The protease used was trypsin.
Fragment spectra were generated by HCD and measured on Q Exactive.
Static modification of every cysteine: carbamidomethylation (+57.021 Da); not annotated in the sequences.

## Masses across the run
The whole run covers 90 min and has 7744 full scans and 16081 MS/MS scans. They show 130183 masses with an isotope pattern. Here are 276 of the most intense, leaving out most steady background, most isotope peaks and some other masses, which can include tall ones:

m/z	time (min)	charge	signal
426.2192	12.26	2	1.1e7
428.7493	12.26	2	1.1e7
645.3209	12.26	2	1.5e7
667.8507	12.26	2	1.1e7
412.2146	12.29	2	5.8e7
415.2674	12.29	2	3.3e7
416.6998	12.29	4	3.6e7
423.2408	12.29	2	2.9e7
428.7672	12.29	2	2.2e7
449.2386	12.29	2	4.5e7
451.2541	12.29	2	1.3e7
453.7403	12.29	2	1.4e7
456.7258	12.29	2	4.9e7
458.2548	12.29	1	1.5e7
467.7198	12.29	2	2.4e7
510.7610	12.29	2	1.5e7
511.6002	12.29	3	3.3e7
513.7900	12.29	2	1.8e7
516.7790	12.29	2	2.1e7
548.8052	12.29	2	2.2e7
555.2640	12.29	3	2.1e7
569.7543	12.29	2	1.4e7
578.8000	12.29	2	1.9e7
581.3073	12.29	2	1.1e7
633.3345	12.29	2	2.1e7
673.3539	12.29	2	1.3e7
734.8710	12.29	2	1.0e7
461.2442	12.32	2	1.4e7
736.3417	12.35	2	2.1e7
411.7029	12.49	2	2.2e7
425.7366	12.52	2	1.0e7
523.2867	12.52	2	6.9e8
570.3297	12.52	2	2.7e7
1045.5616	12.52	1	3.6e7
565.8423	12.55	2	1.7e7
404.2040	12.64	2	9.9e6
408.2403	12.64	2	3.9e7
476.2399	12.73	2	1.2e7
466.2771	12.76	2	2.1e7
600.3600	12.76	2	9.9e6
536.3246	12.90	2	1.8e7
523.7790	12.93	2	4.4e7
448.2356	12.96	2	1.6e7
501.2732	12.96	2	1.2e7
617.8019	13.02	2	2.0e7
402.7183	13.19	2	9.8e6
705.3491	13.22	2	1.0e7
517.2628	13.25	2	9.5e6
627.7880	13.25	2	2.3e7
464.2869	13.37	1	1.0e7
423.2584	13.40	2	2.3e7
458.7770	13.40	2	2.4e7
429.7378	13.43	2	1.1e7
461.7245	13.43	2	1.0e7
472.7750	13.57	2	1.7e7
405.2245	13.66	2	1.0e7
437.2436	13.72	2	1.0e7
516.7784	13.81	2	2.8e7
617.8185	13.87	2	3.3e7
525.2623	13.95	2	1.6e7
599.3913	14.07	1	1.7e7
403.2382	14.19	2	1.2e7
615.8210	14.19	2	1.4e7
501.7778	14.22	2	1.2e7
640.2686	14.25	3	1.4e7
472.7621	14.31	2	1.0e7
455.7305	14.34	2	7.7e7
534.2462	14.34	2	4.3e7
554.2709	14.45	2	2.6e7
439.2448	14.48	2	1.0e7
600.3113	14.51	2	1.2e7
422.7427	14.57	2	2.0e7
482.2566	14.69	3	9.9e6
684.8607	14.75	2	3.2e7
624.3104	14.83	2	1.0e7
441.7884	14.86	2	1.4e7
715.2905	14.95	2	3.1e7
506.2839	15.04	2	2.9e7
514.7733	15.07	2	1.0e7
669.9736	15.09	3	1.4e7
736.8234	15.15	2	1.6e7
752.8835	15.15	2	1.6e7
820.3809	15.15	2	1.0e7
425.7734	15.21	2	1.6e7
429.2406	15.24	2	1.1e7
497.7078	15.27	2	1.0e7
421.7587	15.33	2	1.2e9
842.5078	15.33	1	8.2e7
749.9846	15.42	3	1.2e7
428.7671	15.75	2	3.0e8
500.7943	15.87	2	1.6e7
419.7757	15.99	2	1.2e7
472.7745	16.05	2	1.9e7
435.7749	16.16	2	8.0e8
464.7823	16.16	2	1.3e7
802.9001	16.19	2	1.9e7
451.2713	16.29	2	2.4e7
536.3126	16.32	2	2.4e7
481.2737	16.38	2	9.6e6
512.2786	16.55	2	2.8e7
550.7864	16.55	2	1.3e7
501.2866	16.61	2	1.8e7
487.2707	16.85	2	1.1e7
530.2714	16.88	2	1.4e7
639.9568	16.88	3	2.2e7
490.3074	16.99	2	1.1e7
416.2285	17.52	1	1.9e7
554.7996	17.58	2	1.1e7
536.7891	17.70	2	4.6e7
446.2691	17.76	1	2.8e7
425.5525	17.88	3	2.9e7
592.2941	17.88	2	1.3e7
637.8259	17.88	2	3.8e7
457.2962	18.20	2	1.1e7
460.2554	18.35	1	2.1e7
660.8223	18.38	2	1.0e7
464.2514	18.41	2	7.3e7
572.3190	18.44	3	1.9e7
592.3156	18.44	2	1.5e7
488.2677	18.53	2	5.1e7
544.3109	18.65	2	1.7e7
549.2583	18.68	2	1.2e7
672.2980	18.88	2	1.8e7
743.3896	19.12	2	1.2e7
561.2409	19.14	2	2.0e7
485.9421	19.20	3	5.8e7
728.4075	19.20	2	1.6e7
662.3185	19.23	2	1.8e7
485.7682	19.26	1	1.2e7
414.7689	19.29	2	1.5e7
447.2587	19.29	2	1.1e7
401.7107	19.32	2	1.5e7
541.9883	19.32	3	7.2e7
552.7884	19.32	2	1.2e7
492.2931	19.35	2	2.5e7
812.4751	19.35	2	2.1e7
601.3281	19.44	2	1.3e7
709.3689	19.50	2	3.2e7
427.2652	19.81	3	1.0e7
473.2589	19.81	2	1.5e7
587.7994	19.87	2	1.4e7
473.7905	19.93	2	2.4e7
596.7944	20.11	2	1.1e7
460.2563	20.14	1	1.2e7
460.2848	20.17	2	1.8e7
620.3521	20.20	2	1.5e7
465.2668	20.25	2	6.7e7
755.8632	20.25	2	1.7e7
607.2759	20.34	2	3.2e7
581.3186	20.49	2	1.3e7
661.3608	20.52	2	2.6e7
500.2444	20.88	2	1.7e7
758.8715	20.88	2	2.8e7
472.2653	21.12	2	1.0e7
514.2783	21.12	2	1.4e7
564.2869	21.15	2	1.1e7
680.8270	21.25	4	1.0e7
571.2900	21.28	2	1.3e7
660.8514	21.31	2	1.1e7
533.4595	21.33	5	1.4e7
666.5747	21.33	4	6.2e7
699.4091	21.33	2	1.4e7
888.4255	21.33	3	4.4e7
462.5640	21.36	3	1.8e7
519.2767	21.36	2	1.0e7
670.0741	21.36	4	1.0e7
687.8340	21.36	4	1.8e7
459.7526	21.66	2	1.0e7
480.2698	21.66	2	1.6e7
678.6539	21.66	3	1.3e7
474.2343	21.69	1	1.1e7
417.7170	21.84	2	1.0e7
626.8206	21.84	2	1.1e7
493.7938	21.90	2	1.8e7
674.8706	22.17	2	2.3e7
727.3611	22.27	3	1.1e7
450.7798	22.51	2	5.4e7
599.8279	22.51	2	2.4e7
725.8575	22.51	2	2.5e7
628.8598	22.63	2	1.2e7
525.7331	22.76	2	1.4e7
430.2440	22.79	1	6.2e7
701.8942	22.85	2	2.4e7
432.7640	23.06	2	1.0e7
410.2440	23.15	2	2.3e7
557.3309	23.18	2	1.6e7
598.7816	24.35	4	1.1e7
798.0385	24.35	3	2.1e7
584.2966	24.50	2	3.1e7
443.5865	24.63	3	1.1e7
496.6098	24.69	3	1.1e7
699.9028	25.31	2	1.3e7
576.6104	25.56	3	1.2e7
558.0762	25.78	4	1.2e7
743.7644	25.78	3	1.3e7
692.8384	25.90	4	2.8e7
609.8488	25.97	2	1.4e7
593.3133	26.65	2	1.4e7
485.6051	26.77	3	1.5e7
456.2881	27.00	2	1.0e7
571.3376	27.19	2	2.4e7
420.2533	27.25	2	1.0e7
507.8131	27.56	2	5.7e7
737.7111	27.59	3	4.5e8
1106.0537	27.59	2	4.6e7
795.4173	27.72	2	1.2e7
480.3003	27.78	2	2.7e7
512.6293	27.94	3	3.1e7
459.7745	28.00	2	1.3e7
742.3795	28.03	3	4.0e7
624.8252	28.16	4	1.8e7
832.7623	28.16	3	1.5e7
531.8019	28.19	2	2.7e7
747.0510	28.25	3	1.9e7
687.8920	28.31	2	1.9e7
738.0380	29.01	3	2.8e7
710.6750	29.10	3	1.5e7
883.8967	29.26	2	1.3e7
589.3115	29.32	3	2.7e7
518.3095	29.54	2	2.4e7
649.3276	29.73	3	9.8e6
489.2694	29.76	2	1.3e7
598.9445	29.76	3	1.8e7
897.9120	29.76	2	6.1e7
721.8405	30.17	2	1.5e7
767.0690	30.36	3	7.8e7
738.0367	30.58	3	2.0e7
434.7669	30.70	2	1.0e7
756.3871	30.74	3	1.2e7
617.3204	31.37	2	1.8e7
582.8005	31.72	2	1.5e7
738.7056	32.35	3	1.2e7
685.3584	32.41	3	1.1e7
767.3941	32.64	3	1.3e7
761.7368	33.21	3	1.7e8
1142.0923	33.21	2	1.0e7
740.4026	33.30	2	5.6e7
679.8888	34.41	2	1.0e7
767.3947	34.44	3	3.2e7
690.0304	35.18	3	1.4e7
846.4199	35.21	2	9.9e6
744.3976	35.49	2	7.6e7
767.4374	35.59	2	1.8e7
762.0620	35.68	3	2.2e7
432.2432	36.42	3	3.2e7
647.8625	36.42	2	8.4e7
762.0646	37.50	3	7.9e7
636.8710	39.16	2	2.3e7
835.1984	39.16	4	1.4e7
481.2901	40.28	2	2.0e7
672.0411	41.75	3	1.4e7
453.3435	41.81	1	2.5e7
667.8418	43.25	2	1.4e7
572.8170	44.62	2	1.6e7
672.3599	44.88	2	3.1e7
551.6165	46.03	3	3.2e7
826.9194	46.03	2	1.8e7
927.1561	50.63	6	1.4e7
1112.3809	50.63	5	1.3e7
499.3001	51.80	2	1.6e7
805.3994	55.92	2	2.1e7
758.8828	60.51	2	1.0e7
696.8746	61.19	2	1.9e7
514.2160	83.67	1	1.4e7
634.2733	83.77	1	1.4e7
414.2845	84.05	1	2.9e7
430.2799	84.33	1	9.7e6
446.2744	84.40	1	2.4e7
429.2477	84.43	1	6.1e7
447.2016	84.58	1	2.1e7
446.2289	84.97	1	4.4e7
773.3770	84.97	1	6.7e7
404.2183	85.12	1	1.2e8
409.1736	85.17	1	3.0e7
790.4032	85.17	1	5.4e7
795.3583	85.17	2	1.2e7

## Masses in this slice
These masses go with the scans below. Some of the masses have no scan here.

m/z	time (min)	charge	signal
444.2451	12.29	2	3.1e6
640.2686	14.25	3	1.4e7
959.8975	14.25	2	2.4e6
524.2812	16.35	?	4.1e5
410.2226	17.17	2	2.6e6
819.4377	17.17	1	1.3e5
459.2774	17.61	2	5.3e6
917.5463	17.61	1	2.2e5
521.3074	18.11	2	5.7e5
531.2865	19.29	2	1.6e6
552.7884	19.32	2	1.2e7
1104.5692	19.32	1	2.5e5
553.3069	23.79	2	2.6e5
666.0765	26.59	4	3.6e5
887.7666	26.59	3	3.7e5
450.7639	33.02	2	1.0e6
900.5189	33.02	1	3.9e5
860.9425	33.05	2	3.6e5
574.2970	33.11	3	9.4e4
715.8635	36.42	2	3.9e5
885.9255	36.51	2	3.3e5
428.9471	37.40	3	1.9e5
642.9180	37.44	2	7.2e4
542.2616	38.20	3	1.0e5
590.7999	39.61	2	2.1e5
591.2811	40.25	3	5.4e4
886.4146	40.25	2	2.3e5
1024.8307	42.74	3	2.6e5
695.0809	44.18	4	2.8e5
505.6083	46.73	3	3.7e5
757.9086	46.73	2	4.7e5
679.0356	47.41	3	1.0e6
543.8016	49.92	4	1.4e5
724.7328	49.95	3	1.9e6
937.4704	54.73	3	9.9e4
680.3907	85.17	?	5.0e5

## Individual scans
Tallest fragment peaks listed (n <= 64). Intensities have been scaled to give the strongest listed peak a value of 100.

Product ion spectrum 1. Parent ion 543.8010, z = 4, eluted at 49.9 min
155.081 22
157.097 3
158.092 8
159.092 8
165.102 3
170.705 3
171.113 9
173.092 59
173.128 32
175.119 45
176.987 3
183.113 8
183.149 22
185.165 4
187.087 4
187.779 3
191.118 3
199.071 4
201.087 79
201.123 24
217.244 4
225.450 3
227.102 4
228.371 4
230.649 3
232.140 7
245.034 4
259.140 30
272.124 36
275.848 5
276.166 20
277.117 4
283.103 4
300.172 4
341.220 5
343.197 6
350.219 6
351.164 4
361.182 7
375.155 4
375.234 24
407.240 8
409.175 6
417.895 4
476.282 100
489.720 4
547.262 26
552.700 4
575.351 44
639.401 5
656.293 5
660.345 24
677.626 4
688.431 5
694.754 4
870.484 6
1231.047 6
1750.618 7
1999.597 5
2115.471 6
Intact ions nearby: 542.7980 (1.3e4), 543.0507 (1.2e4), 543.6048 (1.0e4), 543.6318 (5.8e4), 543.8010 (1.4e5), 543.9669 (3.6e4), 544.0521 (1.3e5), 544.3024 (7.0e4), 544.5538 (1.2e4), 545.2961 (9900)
Proposed sequence: AEAVGLVHLFFQDGLVTVTR
Probability: 0.90
Peaks accounted for: {"VG internal": 157.097, "y1-NH3": 158.092, "AV internal": 171.113, "a2": 173.092, "VT-CO internal": 173.128, "y1": 175.119, "VT-H2O internal": 183.113, "b2": 201.087, "VT internal": 201.123, "y2-NH3": 259.140, "b3": 272.124, "y2": 276.166, "AVGL internal": 341.220, "LVH internal": 350.219, "y3": 375.234, "GLVH internal": 407.240, "y4": 476.282, "y5": 575.351, "y6": 688.431}

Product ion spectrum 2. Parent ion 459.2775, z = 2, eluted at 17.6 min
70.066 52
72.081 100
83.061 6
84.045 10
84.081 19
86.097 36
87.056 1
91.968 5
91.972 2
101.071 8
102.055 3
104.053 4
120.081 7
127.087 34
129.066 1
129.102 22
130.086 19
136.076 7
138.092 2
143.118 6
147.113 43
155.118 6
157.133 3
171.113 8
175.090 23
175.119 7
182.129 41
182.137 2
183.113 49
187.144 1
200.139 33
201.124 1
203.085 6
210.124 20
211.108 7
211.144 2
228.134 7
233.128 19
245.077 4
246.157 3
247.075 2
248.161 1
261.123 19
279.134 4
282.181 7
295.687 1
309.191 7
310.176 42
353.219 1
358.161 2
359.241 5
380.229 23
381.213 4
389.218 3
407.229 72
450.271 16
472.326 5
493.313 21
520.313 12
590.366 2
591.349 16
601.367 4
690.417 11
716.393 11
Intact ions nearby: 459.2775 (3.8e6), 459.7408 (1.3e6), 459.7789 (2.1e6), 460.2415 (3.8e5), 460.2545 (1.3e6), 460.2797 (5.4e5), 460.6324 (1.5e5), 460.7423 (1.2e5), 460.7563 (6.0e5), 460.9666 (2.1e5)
Proposed sequence: QVVALPYK
Probability: 0.99
Peaks accounted for: {"immonium P": 70.066, "immonium V": 72.081, "immonium Q-NH3": 84.045, "immonium K-NH3": 84.081, "immonium L/I": 86.097, "a1": 101.071, "y1-H2O": 129.102, "y1-NH3": 130.086, "immonium Y": 136.076, "VA-CO internal": 143.118, "y1": 147.113, "VA internal": 171.113, "a2": 200.139, "b2-H2O": 210.124, "b2-NH3": 211.108, "LP internal": 211.144, "b2": 228.134, "PY-CO internal": 233.128, "PY internal": 261.123, "ALP internal": 282.181, "b3-H2O": 309.191, "y2": 310.176, "b4-H2O": 380.229, "b4-NH3": 381.213, "y3-H2O": 389.218, "y3": 407.229, "prec-H2O^2+": 450.271, "b5-H2O": 493.313, "y4": 520.313, "b6-H2O": 590.366, "y5": 591.349, "y6": 690.417}

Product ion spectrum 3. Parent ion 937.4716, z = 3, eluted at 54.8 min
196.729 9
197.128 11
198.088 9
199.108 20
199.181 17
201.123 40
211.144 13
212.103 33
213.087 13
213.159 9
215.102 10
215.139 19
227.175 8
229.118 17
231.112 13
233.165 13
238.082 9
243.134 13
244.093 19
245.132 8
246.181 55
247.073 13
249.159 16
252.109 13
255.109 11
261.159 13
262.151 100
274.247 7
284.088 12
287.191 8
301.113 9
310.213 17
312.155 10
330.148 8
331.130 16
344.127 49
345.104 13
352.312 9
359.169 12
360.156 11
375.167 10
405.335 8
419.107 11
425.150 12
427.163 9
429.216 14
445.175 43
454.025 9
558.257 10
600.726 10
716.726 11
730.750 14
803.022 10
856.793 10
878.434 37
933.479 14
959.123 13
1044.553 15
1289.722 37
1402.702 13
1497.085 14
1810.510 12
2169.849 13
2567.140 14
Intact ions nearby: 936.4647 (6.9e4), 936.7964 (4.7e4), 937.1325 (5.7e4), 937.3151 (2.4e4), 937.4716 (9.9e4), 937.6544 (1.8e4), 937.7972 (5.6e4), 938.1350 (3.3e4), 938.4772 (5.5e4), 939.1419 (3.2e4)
Proposed sequence: TPMDIFICTYFMPAAPRPELPDVK isolated at M+1
Probability: 0.80
Peaks accounted for: {"b2": 199.108, "y2": 246.181, "b3": 330.148, "b4-H2O": 427.163, "b4": 445.175, "b5": 558.257, "y12": 1289.722}

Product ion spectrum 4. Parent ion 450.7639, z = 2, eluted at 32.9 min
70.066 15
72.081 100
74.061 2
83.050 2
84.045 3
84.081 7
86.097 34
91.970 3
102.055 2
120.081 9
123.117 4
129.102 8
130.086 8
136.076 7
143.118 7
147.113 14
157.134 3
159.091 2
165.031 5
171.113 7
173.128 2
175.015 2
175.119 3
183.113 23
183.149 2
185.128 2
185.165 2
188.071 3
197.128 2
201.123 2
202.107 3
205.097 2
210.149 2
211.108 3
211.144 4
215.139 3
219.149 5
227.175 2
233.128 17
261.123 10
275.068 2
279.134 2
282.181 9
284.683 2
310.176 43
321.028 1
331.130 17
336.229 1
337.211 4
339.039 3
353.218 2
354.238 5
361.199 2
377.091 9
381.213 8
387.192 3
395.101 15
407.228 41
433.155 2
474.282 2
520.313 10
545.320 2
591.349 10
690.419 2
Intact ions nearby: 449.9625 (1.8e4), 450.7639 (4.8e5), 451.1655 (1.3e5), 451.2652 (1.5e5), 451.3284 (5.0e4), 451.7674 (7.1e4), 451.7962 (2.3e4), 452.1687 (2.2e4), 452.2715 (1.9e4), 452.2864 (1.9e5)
Against scan 2, this peptide measures about 17.03 Da lighter. Recurring here: that scan's y1, y3, y4 and y6. Moved by the same mass: that scan's b2 to 211.108.
Proposed sequence: [Gln->pyro-Glu]-QVVALPYK
Probability: 0.99
Peaks accounted for: {"immonium P": 70.066, "immonium V": 72.081, "a1": 84.045, "immonium K-NH3": 84.081, "immonium L/I": 86.097, "y1-H2O": 129.102, "y1-NH3": 130.086, "immonium Y": 136.076, "VA-CO internal": 143.118, "y1": 147.113, "AL-CO internal": 157.134, "VA internal": 171.113, "a2": 183.113, "LP-CO internal": 183.149, "AL internal": 185.128, "b2": 211.108, "LP internal": 211.144, "PY-CO internal": 233.128, "PY internal": 261.123, "a3": 282.181, "b3": 310.176, "a4": 353.218, "b4": 381.213, "y3": 407.228, "y4": 520.313, "b6": 591.349, "y6": 690.419}

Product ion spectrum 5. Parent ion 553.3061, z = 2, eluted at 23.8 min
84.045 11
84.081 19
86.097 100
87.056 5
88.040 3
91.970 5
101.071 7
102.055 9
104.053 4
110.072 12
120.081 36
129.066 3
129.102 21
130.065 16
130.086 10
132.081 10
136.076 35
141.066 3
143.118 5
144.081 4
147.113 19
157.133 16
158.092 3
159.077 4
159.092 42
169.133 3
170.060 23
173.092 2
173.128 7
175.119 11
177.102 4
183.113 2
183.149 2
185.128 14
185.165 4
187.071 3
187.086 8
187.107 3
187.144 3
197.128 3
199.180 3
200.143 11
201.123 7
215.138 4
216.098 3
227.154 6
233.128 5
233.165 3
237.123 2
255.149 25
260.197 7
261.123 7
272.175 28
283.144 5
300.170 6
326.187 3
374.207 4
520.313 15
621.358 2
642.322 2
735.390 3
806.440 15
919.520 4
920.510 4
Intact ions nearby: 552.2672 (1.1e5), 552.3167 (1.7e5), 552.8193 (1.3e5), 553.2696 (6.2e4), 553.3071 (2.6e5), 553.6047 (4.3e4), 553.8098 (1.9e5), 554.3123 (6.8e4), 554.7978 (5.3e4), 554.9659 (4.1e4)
Proposed sequence: WLANTPYLK
Probability: 0.99
Peaks accounted for: {"immonium K-NH3": 84.081, "immonium L/I": 86.097, "immonium N": 87.056, "y1-H2O": 129.102, "y1-NH3": 130.086, "immonium Y": 136.076, "y1": 147.113, "LA-CO internal": 157.133, "immonium W": 159.092, "LA internal": 185.128, "NT internal": 216.098, "PY-CO internal": 233.128, "y2": 260.197, "PY internal": 261.123, "a2": 272.175, "b2": 300.170, "PYL internal": 374.207, "y4": 520.313, "y5": 621.358, "y7": 806.440, "y8": 919.520}

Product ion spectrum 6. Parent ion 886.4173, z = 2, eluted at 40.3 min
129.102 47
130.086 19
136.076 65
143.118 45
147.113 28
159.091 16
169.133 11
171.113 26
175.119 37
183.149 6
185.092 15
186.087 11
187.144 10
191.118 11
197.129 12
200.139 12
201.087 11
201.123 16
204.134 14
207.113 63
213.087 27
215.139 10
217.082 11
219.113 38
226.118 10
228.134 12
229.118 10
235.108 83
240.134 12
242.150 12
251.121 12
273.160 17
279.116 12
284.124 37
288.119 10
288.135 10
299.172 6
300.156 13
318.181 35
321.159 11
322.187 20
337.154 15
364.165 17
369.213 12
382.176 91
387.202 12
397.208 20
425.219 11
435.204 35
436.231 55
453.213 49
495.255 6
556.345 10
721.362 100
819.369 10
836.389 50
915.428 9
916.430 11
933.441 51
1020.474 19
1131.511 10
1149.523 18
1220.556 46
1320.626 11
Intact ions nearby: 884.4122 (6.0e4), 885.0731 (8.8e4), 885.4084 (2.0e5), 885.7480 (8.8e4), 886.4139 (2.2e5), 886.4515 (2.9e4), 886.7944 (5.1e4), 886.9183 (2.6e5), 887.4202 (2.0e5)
Proposed sequence: SFFAVAESPN[Deamidated]GIDNFR
Probability: 0.99
Peaks accounted for: {"AV-CO internal": 143.118, "AV internal": 171.113, "y1": 175.119, "SP internal": 185.092, "FA-CO internal": 191.118, "AE internal": 201.087, "ID-CO internal": 201.123, "a2": 207.113, "PN[Deamidated] internal": 213.087, "ES internal": 217.082, "FA internal": 219.113, "ID internal": 229.118, "b2": 235.108, "AVA internal": 242.150, "AES internal": 288.119, "VAE internal": 300.156, "FAV internal": 318.181, "y2": 322.187, "b3-H2O": 364.165, "b3": 382.176, "a4": 425.219, "b4-H2O": 435.204, "y3": 436.231, "b4": 453.213, "y6": 721.362, "y7-NH3": 819.369, "y7": 836.389, "y8-H2O": 915.428, "y8": 933.441, "y9": 1020.474, "y10-H2O": 1131.511, "y10": 1149.523, "y11": 1220.556}

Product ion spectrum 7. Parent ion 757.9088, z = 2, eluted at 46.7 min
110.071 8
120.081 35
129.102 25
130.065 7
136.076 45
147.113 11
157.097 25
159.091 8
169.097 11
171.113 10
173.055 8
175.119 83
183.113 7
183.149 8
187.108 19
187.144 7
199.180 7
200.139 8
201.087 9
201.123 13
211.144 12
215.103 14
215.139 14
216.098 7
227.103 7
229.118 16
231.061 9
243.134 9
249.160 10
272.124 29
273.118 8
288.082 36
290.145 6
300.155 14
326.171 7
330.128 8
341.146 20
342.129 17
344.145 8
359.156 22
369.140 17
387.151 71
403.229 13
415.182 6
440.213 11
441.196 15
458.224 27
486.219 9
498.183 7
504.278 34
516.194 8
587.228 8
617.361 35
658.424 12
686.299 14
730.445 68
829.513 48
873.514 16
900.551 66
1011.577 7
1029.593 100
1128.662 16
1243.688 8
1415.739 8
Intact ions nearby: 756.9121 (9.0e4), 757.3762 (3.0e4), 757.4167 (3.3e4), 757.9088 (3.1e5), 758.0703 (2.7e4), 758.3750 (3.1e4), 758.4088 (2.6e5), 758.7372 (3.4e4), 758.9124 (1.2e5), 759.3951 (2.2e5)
Proposed sequence: VGDDVEAVILTLDR
Probability: 0.99
Peaks accounted for: {"a2": 129.102, "b2": 157.097, "AV internal": 171.113, "GD internal": 173.055, "y1": 175.119, "DV-CO internal": 187.108, "LT-CO internal": 187.144, "EA internal": 201.087, "VE-CO internal": 201.123, "DV internal": 215.103, "LT internal": 215.139, "VE internal": 229.118, "DD internal": 231.061, "b3": 272.124, "y2-NH3": 273.118, "GDD internal": 288.082, "y2": 290.145, "VEA internal": 300.155, "DDV internal": 330.128, "DVE internal": 344.145, "a4": 359.156, "b4-H2O": 369.140, "b4": 387.151, "y3": 403.229, "DVEA internal": 415.182, "a5": 458.224, "b5": 486.219, "y4": 504.278, "y5": 617.361, "b7": 686.299, "y6": 730.445, "y7": 829.513, "y8": 900.551, "y9-H2O": 1011.577, "y9": 1029.593, "y10": 1128.662, "y11": 1243.688, "y13": 1415.739}

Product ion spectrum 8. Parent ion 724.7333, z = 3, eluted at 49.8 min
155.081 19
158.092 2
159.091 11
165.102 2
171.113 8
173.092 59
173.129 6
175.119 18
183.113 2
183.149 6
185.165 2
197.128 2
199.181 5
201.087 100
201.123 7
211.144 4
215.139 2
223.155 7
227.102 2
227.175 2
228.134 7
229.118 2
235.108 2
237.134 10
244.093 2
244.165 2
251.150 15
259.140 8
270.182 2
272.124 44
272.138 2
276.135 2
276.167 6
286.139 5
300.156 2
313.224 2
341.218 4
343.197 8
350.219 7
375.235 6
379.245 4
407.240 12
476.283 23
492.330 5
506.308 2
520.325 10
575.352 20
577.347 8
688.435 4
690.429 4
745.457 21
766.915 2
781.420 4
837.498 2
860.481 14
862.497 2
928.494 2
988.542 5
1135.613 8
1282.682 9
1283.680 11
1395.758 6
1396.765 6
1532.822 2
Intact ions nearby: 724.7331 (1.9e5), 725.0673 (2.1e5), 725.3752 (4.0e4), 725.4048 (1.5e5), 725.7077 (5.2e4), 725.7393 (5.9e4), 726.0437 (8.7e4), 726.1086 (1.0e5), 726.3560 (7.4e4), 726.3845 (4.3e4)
Same neutral mass as scan 1, in a different charge state and at about the same time. The peaks in common include that scan's b2, b3, y1, y2, y3, y4, y5 and y6.
Proposed sequence: AEAVGLVHLFFQDGLVTVTR
Probability: 0.99
Peaks accounted for: {"y1-NH3": 158.092, "AV internal": 171.113, "a2": 173.092, "VT-CO internal": 173.129, "y1": 175.119, "VT-H2O internal": 183.113, "b2": 201.087, "VT internal": 201.123, "HL-CO internal": 223.155, "AVG internal": 228.134, "VH internal": 237.134, "QD internal": 244.093, "HL internal": 251.150, "y2-NH3": 259.140, "VGL internal": 270.182, "b3": 272.124, "FQ internal": 276.135, "y2": 276.167, "DGL internal": 286.139, "EAV internal": 300.156, "AVGL internal": 341.218, "LVH internal": 350.219, "y3": 375.235, "GLVH internal": 407.240, "y4": 476.283, "y5": 575.352, "y6": 688.435, "y7": 745.457, "y13^2+": 766.915, "y8": 860.481, "y9": 988.542, "y10": 1135.613, "y11": 1282.682, "y11 isotope": 1283.680, "y12": 1395.758, "y12 isotope": 1396.765, "y13": 1532.822}

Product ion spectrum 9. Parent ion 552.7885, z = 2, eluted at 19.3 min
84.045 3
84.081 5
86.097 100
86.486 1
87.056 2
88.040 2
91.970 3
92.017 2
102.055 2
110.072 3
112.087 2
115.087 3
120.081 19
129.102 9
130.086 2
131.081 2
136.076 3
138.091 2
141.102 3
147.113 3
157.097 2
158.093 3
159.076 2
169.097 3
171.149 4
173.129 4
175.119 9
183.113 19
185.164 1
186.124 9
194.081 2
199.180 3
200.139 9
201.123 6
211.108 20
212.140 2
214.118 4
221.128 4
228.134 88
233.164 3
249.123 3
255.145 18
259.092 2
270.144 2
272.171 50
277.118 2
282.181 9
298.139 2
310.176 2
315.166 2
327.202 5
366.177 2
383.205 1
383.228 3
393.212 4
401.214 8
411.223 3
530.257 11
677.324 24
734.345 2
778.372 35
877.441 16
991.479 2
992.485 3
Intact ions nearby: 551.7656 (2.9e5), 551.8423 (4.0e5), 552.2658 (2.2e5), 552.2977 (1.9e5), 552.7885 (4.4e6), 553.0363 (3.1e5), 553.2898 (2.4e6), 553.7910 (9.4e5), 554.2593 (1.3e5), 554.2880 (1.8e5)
Proposed sequence: LNVTFEEPR
Probability: 0.99
Peaks accounted for: {"immonium E-H2O": 84.045, "immonium L/I": 86.097, "immonium N": 87.056, "immonium E": 102.055, "immonium R-NH3": 112.087, "immonium F": 120.081, "y1-NH3": 158.093, "VT-CO internal": 173.129, "y1": 175.119, "VT-H2O internal": 183.113, "NV-CO internal": 186.124, "a2": 200.139, "VT internal": 201.123, "b2-NH3": 211.108, "NV internal": 214.118, "TF-CO internal": 221.128, "b2": 228.134, "TF internal": 249.123, "y2-NH3": 255.145, "EE internal": 259.092, "y2": 272.171, "FE internal": 277.118, "b3-NH3": 310.176, "NVT internal": 315.166, "b3": 327.202, "y3-H2O": 383.205, "y3": 401.214, "b4-NH3": 411.223, "y4": 530.257, "y5": 677.324, "y6": 778.372, "y7": 877.441, "y8": 991.479}

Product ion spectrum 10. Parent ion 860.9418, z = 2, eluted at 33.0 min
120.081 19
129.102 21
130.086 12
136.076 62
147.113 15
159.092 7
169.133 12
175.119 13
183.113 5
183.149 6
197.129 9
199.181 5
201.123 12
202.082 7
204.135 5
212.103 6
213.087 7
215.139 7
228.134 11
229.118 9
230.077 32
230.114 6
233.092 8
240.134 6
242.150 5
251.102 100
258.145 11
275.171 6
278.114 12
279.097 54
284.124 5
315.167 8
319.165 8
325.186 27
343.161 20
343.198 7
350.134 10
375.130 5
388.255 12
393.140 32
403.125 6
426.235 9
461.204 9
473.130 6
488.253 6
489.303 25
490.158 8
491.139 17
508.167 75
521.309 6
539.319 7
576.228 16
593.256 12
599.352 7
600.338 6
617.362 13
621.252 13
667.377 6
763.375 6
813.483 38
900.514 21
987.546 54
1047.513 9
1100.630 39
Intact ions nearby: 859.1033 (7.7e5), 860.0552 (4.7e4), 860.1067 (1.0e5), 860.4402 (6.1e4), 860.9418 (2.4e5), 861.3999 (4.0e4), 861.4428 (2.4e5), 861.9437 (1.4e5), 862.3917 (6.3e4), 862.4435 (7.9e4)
Proposed sequence: DYNDIISSPVQTLQK
Probability: 0.99
Peaks accounted for: {"y1-H2O": 129.102, "y1-NH3": 130.086, "immonium Y": 136.076, "y1": 147.113, "PV-CO internal": 169.133, "IS-H2O internal": 183.113, "PV internal": 197.129, "IS internal": 201.123, "ND-CO internal": 202.082, "QT-H2O internal": 212.103, "TL internal": 215.139, "VQ internal": 228.134, "DI internal": 229.118, "ND internal": 230.077, "QT internal": 230.114, "LQ internal": 242.150, "a2": 251.102, "y2-NH3": 258.145, "y2": 275.171, "YN internal": 278.114, "b2": 279.097, "PVQ internal": 325.186, "NDI internal": 343.161, "QTL internal": 343.198, "b3-H2O": 375.130, "y3": 388.255, "b3": 393.140, "PVQT internal": 426.235, "y4": 489.303, "b4-H2O": 490.158, "b4-NH3": 491.139, "b4": 508.167, "PVQTL internal": 539.319, "a5": 593.256, "y5-H2O": 599.352, "y5-NH3": 600.338, "y5": 617.362, "b5": 621.252, "PVQTLQ internal": 667.377, "y7": 813.483, "y8": 900.514, "y9": 987.546, "y10": 1100.630}

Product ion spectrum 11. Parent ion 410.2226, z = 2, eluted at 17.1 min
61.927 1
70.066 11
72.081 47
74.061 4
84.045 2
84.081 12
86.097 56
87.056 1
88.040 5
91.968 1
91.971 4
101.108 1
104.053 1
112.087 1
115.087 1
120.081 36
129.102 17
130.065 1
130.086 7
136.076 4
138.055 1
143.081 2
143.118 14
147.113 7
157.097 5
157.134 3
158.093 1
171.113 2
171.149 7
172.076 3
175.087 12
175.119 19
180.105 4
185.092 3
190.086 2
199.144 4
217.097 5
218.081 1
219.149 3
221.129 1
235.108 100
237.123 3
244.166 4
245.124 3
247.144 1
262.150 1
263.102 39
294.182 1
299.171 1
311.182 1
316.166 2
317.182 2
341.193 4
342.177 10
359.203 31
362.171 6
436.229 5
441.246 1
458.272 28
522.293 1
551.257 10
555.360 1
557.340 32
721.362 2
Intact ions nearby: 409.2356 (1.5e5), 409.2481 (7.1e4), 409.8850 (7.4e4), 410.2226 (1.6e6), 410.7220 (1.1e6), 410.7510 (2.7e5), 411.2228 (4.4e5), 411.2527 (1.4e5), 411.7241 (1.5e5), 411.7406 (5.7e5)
Proposed sequence: DFVVPSR
Probability: 0.99
Peaks accounted for: {"immonium P": 70.066, "immonium V": 72.081, "a1": 88.040, "immonium R-NH3": 112.087, "immonium F": 120.081, "PS-CO internal": 157.097, "y1-NH3": 158.093, "VV-CO internal": 171.149, "y1": 175.119, "PS internal": 185.092, "VV internal": 199.144, "FV-CO internal": 219.149, "y4-NH3^2+": 221.129, "a2": 235.108, "y2-NH3": 245.124, "FV internal": 247.144, "y2": 262.150, "b2": 263.102, "y3-H2O": 341.193, "y3-NH3": 342.177, "y3": 359.203, "b3": 362.171, "y4-NH3": 441.246, "y4": 458.272, "y5": 557.340}

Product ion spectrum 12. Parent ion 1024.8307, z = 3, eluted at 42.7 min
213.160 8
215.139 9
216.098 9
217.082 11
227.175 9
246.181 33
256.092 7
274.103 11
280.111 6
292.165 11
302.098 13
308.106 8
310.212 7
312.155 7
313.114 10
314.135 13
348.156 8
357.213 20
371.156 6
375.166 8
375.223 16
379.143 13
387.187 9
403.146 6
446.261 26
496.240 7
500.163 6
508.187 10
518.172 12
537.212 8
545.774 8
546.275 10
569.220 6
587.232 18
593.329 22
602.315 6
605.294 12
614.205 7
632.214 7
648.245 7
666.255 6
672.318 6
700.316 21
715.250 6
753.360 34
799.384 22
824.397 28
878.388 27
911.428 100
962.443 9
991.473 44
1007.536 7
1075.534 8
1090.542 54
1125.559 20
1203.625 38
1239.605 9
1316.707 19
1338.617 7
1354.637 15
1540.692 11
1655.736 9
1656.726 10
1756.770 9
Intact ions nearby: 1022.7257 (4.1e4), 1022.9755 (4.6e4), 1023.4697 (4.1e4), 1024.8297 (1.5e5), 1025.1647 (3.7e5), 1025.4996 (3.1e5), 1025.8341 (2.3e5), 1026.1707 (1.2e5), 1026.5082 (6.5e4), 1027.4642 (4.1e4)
Proposed sequence: KYPTDGSEIVLLTDGEDNTISACFAEVK
Probability: 0.99
Peaks accounted for: {"IV internal": 213.160, "LT internal": 215.139, "NT internal": 216.098, "TD internal": 217.082, "LL internal": 227.175, "y2": 246.181, "TDG-H2O internal": 256.092, "TDG internal": 274.103, "CF-CO internal": 280.111, "b2": 292.165, "DGE internal": 302.098, "CF internal": 308.106, "PTD internal": 314.135, "FAE internal": 348.156, "y3-H2O": 357.213, "PTDG internal": 371.156, "y3": 375.223, "ACF internal": 379.143, "GSEI internal": 387.187, "TDGE internal": 403.146, "y4": 446.261, "b9^2+": 496.240, "CFAE internal": 508.187, "b10^2+": 545.774, "b10^2+ isotope": 546.275, "PTDGSE internal": 587.232, "y5": 593.329, "b11^2+": 602.315, "b5": 605.294, "y6": 753.360, "y7": 824.397, "b8": 878.388, "y8": 911.428, "b9": 991.473, "b10": 1090.542, "y10": 1125.559, "b11": 1203.625, "y11": 1239.605, "b12": 1316.707, "y12": 1354.637, "y14": 1540.692, "y15": 1655.736, "y15 isotope": 1656.726, "y16": 1756.770}

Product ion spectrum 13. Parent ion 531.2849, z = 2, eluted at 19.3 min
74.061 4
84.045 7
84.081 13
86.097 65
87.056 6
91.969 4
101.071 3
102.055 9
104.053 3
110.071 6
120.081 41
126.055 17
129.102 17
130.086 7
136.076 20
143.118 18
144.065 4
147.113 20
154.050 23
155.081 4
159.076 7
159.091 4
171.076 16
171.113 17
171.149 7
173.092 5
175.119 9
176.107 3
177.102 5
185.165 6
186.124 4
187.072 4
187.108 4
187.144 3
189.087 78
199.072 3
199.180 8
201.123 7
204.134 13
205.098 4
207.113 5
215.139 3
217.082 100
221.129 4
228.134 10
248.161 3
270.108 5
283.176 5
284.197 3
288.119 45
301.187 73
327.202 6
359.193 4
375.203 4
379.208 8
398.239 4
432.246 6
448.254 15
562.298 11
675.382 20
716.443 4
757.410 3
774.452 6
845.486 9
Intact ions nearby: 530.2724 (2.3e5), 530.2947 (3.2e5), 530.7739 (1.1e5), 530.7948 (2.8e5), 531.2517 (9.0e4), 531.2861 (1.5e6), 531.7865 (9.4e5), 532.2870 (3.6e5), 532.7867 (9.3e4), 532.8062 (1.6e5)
Proposed sequence: SEAVINFPGK
Probability: 0.99
Peaks accounted for: {"immonium E-H2O": 84.045, "immonium K-NH3": 84.081, "immonium L/I": 86.097, "immonium N": 87.056, "immonium E": 102.055, "immonium F": 120.081, "y1-H2O": 129.102, "y1-NH3": 130.086, "AV-CO internal": 143.118, "y1": 147.113, "PG internal": 155.081, "AV internal": 171.113, "y2-H2O": 186.124, "y2-NH3": 187.108, "a2": 189.087, "b2-H2O": 199.072, "y2": 204.134, "b2": 217.082, "IN internal": 228.134, "b3-H2O": 270.108, "y3-H2O": 283.176, "AVI internal": 284.197, "b3": 288.119, "y3": 301.187, "VIN internal": 327.202, "INF internal": 375.203, "AVIN internal": 398.239, "y4": 448.254, "y5": 562.298, "y6": 675.382, "y7": 774.452, "y8": 845.486}

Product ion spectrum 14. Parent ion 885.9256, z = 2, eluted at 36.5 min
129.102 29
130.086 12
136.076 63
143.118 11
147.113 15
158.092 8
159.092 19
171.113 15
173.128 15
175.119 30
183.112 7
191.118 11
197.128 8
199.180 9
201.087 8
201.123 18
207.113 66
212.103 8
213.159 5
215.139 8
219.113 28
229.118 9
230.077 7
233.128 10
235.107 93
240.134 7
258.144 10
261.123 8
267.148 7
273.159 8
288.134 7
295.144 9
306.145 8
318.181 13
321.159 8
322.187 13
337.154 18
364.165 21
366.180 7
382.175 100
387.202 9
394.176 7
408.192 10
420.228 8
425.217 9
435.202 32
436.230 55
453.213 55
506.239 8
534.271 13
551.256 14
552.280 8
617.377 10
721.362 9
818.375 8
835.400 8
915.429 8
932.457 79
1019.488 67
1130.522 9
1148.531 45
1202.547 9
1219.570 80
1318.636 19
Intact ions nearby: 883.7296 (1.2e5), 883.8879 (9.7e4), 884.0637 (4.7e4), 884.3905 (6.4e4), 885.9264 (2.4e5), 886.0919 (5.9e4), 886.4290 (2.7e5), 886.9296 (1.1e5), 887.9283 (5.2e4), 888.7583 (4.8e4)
Compared with scan 6, this peptide measures about 0.98 Da lighter. The peaks in common include scan 6's b2, b3, b4, y1, y2, y3 and y6. Shifted by that mass: that scan's y7 to 835.400, y8 to 932.457, y9 to 1019.488, y10 to 1148.531, y11 to 1219.570.
Proposed sequence: SFFAVAESPNGIDNFR
Probability: 0.99
Peaks accounted for: {"AV-CO internal": 143.118, "y1-NH3": 158.092, "AV internal": 171.113, "y1": 175.119, "FA-CO internal": 191.118, "AE internal": 201.087, "ID-CO internal": 201.123, "a2": 207.113, "PN internal": 212.103, "FA internal": 219.113, "ID internal": 229.118, "DN internal": 230.077, "b2": 235.107, "FF-CO internal": 267.148, "FF internal": 295.144, "FAV internal": 318.181, "y2": 322.187, "b3-H2O": 364.165, "FFA internal": 366.180, "b3": 382.175, "a4": 425.217, "b4-H2O": 435.202, "y3": 436.230, "b4": 453.213, "b5-H2O": 534.271, "y4": 551.256, "b5": 552.280, "y6": 721.362, "y7-NH3": 818.375, "y7": 835.400, "y8-NH3": 915.429, "y8": 932.457, "y9": 1019.488, "y10-H2O": 1130.522, "y10": 1148.531, "y11-NH3": 1202.547, "y11": 1219.570, "y12": 1318.636}

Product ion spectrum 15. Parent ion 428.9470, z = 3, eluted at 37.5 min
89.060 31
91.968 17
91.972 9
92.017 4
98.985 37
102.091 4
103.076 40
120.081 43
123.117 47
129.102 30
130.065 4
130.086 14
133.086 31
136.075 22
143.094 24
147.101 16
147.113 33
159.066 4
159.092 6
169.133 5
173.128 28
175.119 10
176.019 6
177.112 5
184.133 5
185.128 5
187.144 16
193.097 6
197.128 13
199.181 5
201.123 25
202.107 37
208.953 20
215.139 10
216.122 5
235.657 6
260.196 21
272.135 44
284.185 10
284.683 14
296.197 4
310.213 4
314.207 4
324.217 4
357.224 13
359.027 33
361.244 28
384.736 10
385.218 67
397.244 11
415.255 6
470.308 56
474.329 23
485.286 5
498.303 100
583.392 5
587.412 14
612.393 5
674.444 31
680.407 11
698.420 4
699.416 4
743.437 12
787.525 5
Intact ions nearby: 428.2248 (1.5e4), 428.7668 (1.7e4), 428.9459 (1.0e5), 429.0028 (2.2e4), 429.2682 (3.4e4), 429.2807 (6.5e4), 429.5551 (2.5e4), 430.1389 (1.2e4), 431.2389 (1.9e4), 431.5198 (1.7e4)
Proposed sequence: RDLIISLITLK
Probability: 0.99
Peaks accounted for: {"y1-H2O": 129.102, "y1-NH3": 130.086, "y1": 147.113, "y2": 260.196, "b2": 272.135, "IIS-H2O internal": 296.197, "IIS internal": 314.207, "a3": 357.224, "y3": 361.244, "b3": 385.218, "SLIT internal": 415.255, "a4": 470.308, "y4": 474.329, "b4": 498.303, "y5": 587.412, "y6": 674.444, "b6-H2O": 680.407, "b6": 698.420, "y7": 787.525}

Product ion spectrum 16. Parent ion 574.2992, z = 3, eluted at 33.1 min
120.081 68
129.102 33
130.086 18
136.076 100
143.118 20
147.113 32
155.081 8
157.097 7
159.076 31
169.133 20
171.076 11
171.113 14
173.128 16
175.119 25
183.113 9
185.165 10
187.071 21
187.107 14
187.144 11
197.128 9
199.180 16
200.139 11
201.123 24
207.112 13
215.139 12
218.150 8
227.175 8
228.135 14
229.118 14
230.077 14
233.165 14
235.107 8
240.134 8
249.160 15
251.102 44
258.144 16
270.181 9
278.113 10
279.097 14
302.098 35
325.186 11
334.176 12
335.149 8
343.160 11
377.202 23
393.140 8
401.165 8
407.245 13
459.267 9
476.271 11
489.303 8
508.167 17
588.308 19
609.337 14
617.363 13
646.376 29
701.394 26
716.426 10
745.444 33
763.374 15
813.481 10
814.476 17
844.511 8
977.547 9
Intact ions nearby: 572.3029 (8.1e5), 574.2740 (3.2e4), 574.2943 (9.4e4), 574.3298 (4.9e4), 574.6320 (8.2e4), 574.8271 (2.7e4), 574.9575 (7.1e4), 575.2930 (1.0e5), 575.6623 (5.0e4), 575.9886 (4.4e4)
The same neutral mass as scan 10, at another charge and at about the same time. The peaks in common include that scan's b2, b3, b4, y1, y4, y5 and y7.
Proposed sequence: DYNDIISSPVQTLQK
Probability: 0.99
Peaks accounted for: {"y1-H2O": 129.102, "y1-NH3": 130.086, "immonium Y": 136.076, "y1": 147.113, "a2": 251.102, "y2-NH3": 258.144, "b2": 279.097, "PVQ internal": 325.186, "NDI internal": 343.160, "b3": 393.140, "y7^2+": 407.245, "y4": 489.303, "b4": 508.167, "y5": 617.363, "y6": 716.426, "y7": 813.481}

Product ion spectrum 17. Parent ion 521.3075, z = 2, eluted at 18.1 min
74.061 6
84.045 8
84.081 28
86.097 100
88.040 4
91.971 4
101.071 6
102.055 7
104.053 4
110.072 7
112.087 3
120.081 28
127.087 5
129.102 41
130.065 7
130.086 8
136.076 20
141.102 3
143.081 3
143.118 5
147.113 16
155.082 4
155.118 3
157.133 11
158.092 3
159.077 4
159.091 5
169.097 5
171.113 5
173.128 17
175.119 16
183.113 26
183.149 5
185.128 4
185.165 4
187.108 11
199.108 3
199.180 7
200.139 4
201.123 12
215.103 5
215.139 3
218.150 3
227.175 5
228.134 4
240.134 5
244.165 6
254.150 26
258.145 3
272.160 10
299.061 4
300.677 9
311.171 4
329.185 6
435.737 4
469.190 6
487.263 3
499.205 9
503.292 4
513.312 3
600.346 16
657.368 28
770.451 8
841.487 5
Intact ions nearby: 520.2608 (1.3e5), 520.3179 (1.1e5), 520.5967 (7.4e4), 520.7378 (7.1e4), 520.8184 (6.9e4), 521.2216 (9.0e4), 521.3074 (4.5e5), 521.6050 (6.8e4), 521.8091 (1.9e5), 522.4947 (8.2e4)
Proposed sequence: no confident match

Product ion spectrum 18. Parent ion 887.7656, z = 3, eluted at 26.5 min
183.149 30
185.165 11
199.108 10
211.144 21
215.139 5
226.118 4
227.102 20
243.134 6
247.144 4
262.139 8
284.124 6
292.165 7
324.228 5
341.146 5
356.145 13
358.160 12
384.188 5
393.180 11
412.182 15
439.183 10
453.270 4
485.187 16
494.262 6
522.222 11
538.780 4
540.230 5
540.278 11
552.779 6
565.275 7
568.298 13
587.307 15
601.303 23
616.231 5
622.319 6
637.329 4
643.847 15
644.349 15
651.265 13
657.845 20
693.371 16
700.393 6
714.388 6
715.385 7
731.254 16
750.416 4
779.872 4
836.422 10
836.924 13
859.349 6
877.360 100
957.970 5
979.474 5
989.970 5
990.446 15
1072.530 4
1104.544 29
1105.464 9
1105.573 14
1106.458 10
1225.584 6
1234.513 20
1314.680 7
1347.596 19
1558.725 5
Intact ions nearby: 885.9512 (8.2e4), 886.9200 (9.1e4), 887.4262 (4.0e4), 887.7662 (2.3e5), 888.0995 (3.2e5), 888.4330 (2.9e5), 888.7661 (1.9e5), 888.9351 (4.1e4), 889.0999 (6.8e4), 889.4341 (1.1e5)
Proposed sequence: KYSWKPEGGAPIIEDIPEEEMDK
Probability: 0.99
Peaks accounted for: {"PI-CO internal": 183.149, "PE-CO internal": 199.108, "PI internal": 211.144, "IE-CO internal": 215.139, "GAP internal": 226.118, "PE internal": 227.102, "IE internal": 243.134, "y2": 262.139, "PEG internal": 284.124, "b2": 292.165, "PII internal": 324.228, "PEGG internal": 341.146, "PEE internal": 356.145, "IED internal": 358.160, "y3": 393.180, "PEGGA internal": 412.182, "y7^2+": 439.183, "PIIE internal": 453.270, "PEEE internal": 485.187, "y4": 522.222, "b10^2+": 552.779, "b4": 565.275, "PIIED internal": 568.298, "b11^2+": 601.303, "PEEEM internal": 616.231, "y5": 651.265, "b12^2+": 657.845, "b5": 693.371, "b13^2+": 714.388, "PEEEMD internal": 731.254, "b15^2+": 836.422, "b15^2+ isotope": 836.924, "y7-H2O": 859.349, "y7": 877.360, "y8": 990.446, "b10": 1104.544, "y9": 1105.464, "y9 isotope": 1106.458, "y10": 1234.513, "b12": 1314.680, "y11": 1347.596}

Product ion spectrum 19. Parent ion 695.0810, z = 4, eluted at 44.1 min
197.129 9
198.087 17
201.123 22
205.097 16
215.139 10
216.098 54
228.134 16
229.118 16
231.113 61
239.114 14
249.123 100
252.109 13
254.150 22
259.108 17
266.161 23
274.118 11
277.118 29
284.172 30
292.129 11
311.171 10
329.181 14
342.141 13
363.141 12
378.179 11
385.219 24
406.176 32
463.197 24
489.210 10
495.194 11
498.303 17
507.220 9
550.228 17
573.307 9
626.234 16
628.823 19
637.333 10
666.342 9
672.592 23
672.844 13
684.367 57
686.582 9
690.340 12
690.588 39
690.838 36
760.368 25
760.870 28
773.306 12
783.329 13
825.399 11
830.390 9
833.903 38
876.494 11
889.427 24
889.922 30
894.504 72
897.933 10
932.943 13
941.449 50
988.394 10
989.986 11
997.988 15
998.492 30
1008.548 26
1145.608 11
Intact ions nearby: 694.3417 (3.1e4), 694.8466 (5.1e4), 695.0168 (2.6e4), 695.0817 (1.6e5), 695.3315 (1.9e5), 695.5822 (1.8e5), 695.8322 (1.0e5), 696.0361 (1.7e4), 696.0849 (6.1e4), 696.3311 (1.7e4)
Proposed sequence: EFFGSSQLSQFMDQHNPLGELTHK
Probability: 0.99
Peaks accounted for: {"LT-H2O internal": 197.129, "SQ-H2O internal": 198.087, "LS internal": 201.123, "FG internal": 205.097, "LT internal": 215.139, "SQ internal": 216.098, "TH internal": 239.114, "a2": 249.123, "HN internal": 252.109, "b2-H2O": 259.108, "y2-H2O": 266.161, "FGS-H2O internal": 274.118, "b2": 277.118, "y2": 284.172, "FGS internal": 292.129, "SQL-H2O internal": 311.171, "SQL internal": 329.181, "y3": 385.219, "b3-H2O": 406.176, "b4-H2O": 463.197, "DQHN internal": 495.194, "y4": 498.303, "b5-H2O": 550.228, "y10^2+": 573.307, "y11-NH3^2+": 628.823, "y11^2+": 637.333, "y6": 684.367, "y13^2+": 760.368, "y13^2+ isotope": 760.870, "b7": 783.329, "y14^2+": 833.903, "y8-H2O": 876.494, "y15-NH3^2+": 889.427, "y15-NH3^2+ isotope": 889.922, "y8": 894.504, "y15^2+": 897.933, "y16-NH3^2+": 932.943, "y16^2+": 941.449, "y17^2+": 997.988, "y17^2+ isotope": 998.492, "y9": 1008.548, "y10": 1145.608}

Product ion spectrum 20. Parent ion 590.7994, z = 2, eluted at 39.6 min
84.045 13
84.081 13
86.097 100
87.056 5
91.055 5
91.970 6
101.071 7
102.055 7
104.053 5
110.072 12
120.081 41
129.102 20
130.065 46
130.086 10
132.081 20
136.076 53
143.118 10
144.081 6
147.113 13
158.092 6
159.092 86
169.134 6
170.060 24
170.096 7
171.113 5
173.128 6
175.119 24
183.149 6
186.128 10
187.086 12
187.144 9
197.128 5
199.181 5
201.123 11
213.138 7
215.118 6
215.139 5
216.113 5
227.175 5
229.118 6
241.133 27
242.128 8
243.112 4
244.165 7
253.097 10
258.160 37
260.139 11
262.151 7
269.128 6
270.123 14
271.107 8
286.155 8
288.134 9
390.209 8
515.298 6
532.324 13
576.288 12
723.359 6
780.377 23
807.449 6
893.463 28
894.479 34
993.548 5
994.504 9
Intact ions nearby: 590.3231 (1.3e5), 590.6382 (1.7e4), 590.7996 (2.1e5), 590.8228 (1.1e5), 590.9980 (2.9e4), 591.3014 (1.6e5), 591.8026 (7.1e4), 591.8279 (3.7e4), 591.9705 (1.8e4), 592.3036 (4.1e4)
Proposed sequence: WTLGFWQSR
Probability: 0.99
Peaks accounted for: {"immonium Q-NH3": 84.045, "immonium L/I": 86.097, "immonium Q": 101.071, "immonium F": 120.081, "LG-CO internal": 143.118, "y1-NH3": 158.092, "immonium W": 159.092, "LG internal": 171.113, "y1": 175.119, "TL-CO internal": 187.144, "TL-H2O internal": 197.128, "TL internal": 215.139, "a2": 260.139, "y2": 262.151, "b2-H2O": 270.123, "b2": 288.134, "y3": 390.209, "y4": 576.288, "y5": 723.359, "y6": 780.377, "y7": 893.463, "y8": 994.504}

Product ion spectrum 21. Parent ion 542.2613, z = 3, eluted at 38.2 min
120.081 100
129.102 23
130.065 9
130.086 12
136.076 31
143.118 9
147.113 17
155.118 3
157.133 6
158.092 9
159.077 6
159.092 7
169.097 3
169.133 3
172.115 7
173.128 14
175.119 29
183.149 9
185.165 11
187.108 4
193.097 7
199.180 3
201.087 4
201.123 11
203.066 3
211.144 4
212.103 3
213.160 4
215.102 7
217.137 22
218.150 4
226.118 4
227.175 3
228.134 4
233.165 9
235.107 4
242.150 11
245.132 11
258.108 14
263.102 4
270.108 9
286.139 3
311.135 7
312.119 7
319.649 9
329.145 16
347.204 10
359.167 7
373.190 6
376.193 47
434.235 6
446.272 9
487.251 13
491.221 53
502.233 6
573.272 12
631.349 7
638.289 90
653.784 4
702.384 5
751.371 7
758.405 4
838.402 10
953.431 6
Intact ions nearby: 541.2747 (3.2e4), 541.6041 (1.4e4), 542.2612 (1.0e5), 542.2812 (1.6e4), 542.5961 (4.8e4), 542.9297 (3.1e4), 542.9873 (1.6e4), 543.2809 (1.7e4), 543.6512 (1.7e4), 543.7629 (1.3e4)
Proposed sequence: MLQEAVDSLFDNSR
Probability: 0.99
Peaks accounted for: {"immonium F": 120.081, "y1-NH3": 158.092, "SL-CO internal": 173.128, "y1": 175.119, "VD-CO internal": 187.108, "EA internal": 201.087, "SL internal": 201.123, "DS internal": 203.066, "VD internal": 215.102, "a2": 217.137, "FD-CO internal": 235.107, "LQ internal": 242.150, "b2": 245.132, "QE internal": 258.108, "FD internal": 263.102, "AVD internal": 286.139, "y5-NH3^2+": 311.135, "y5^2+": 319.649, "QEA internal": 329.145, "y3-NH3": 359.167, "b3": 373.190, "y3": 376.193, "y4": 491.221, "b4": 502.233, "b5": 573.272, "y5": 638.289, "y6": 751.371, "y7": 838.402, "y8": 953.431}

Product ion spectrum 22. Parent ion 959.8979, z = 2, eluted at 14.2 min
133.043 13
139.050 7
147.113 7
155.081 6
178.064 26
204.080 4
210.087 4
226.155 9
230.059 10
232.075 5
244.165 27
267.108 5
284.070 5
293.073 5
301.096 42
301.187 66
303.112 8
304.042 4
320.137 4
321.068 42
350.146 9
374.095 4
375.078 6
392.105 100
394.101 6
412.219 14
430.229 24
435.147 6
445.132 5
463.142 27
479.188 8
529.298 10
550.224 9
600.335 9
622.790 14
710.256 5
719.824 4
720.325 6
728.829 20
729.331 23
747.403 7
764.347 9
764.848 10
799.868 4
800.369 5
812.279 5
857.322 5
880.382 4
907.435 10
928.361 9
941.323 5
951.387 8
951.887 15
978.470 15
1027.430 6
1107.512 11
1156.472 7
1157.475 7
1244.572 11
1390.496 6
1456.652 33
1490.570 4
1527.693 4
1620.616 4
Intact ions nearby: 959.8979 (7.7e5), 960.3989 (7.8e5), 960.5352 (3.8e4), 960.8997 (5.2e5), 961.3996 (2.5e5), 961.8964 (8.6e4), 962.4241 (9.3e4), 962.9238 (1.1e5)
Proposed sequence: CCAAPDHEACFAVEGPK
Probability: 0.99
Peaks accounted for: {"a1": 133.043, "y1": 147.113, "GP internal": 155.081, "CA-CO internal": 204.080, "y2-H2O": 226.155, "CA internal": 232.075, "y2": 244.165, "HE internal": 267.108, "a2": 293.073, "y3": 301.187, "CAA internal": 303.112, "b2": 321.068, "PDH internal": 350.146, "b3-H2O": 374.095, "b3": 392.105, "y4-H2O": 412.219, "y4": 430.229, "a4": 435.147, "b4-H2O": 445.132, "b4": 463.142, "PDHE internal": 479.188, "y5": 529.298, "PDHEA internal": 550.224, "y6": 600.335, "y11^2+": 622.790, "PDHEAC internal": 710.256, "y13-H2O^2+": 719.824, "y13-H2O^2+ isotope": 720.325, "y13^2+": 728.829, "y13^2+ isotope": 729.331, "y7": 747.403, "y14^2+": 764.347, "y14^2+ isotope": 764.848, "y15^2+": 799.868, "y15^2+ isotope": 800.369, "b7": 812.279, "y8": 907.435, "b8": 941.323, "prec-NH3^2+": 951.387, "prec-NH3^2+ isotope": 951.887, "y9": 978.470, "y10": 1107.512, "y11": 1244.572, "b12": 1390.496, "y13": 1456.652, "y14": 1527.693}

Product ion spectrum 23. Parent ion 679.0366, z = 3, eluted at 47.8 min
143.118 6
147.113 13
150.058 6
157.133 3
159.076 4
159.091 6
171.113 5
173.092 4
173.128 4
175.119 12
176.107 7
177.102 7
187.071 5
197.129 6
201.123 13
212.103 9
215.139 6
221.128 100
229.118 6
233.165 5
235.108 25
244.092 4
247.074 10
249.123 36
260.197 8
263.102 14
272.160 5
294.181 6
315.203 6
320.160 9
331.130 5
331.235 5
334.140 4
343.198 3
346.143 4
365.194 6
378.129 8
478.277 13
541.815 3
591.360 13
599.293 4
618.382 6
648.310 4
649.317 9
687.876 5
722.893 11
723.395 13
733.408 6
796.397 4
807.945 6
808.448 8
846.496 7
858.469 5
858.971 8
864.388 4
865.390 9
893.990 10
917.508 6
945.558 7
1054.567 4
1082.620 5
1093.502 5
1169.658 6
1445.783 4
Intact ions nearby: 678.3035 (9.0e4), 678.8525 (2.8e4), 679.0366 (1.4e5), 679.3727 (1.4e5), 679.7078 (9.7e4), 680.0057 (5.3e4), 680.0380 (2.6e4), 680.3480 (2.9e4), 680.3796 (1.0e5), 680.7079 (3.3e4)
Proposed sequence: TFATGIAGFSHVIDSLSAIK
Probability: 0.99
Peaks accounted for: {"GI-CO internal": 143.118, "y1": 147.113, "TG internal": 159.076, "GI internal": 171.113, "AT internal": 173.092, "y4-NH3^2+": 201.123, "a2": 221.128, "ID internal": 229.118, "FS internal": 235.108, "b2": 249.123, "y2": 260.197, "TGI internal": 272.160, "b3": 320.160, "y3": 331.235, "ATGI internal": 343.198, "y10^2+": 541.815, "y6": 618.382, "y14^2+": 722.893, "y14^2+ isotope": 723.395, "y7": 733.408, "y16^2+": 807.945, "y16^2+ isotope": 808.448, "y8": 846.496, "y17^2+": 858.469, "y17^2+ isotope": 858.971, "y18^2+": 893.990, "y9": 945.558, "y10": 1082.620, "y11": 1169.658}

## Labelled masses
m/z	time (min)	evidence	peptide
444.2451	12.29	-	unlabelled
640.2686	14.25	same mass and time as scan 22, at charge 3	CCAAPDHEACFAVEGPK
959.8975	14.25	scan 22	CCAAPDHEACFAVEGPK
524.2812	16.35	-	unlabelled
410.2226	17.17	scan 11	DFVVPSR
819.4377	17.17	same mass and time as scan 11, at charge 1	DFVVPSR
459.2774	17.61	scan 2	QVVALPYK
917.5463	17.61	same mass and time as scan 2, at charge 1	QVVALPYK
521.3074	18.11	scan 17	unlabelled
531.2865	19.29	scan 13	SEAVINFPGK
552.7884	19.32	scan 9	LNVTFEEPR
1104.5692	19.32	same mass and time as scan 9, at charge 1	LNVTFEEPR
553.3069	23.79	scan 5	WLANTPYLK
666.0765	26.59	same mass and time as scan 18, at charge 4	KYSWKPEGGAPIIEDIPEEEMDK
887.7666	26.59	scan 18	KYSWKPEGGAPIIEDIPEEEMDK
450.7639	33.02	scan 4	[Gln->pyro-Glu]-QVVALPYK
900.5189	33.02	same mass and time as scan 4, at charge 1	[Gln->pyro-Glu]-QVVALPYK
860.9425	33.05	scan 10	DYNDIISSPVQTLQK
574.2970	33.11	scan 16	DYNDIISSPVQTLQK
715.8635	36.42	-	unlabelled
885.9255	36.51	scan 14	SFFAVAESPNGIDNFR
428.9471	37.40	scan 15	RDLIISLITLK
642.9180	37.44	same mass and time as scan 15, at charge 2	RDLIISLITLK
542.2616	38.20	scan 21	MLQEAVDSLFDNSR
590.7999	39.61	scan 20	WTLGFWQSR
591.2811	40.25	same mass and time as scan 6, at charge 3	SFFAVAESPN[Deamidated]GIDNFR
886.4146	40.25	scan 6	SFFAVAESPN[Deamidated]GIDNFR
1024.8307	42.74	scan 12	KYPTDGSEIVLLTDGEDNTISACFAEVK
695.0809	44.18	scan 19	EFFGSSQLSQFMDQHNPLGELTHK
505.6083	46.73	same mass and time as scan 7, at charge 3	VGDDVEAVILTLDR
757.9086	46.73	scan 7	VGDDVEAVILTLDR
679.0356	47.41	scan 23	TFATGIAGFSHVIDSLSAIK
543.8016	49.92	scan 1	AEAVGLVHLFFQDGLVTVTR
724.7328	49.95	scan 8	AEAVGLVHLFFQDGLVTVTR
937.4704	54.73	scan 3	TPMDIFICTYFMPAAPRPELPDVK isolated at M+1 (uncertain)
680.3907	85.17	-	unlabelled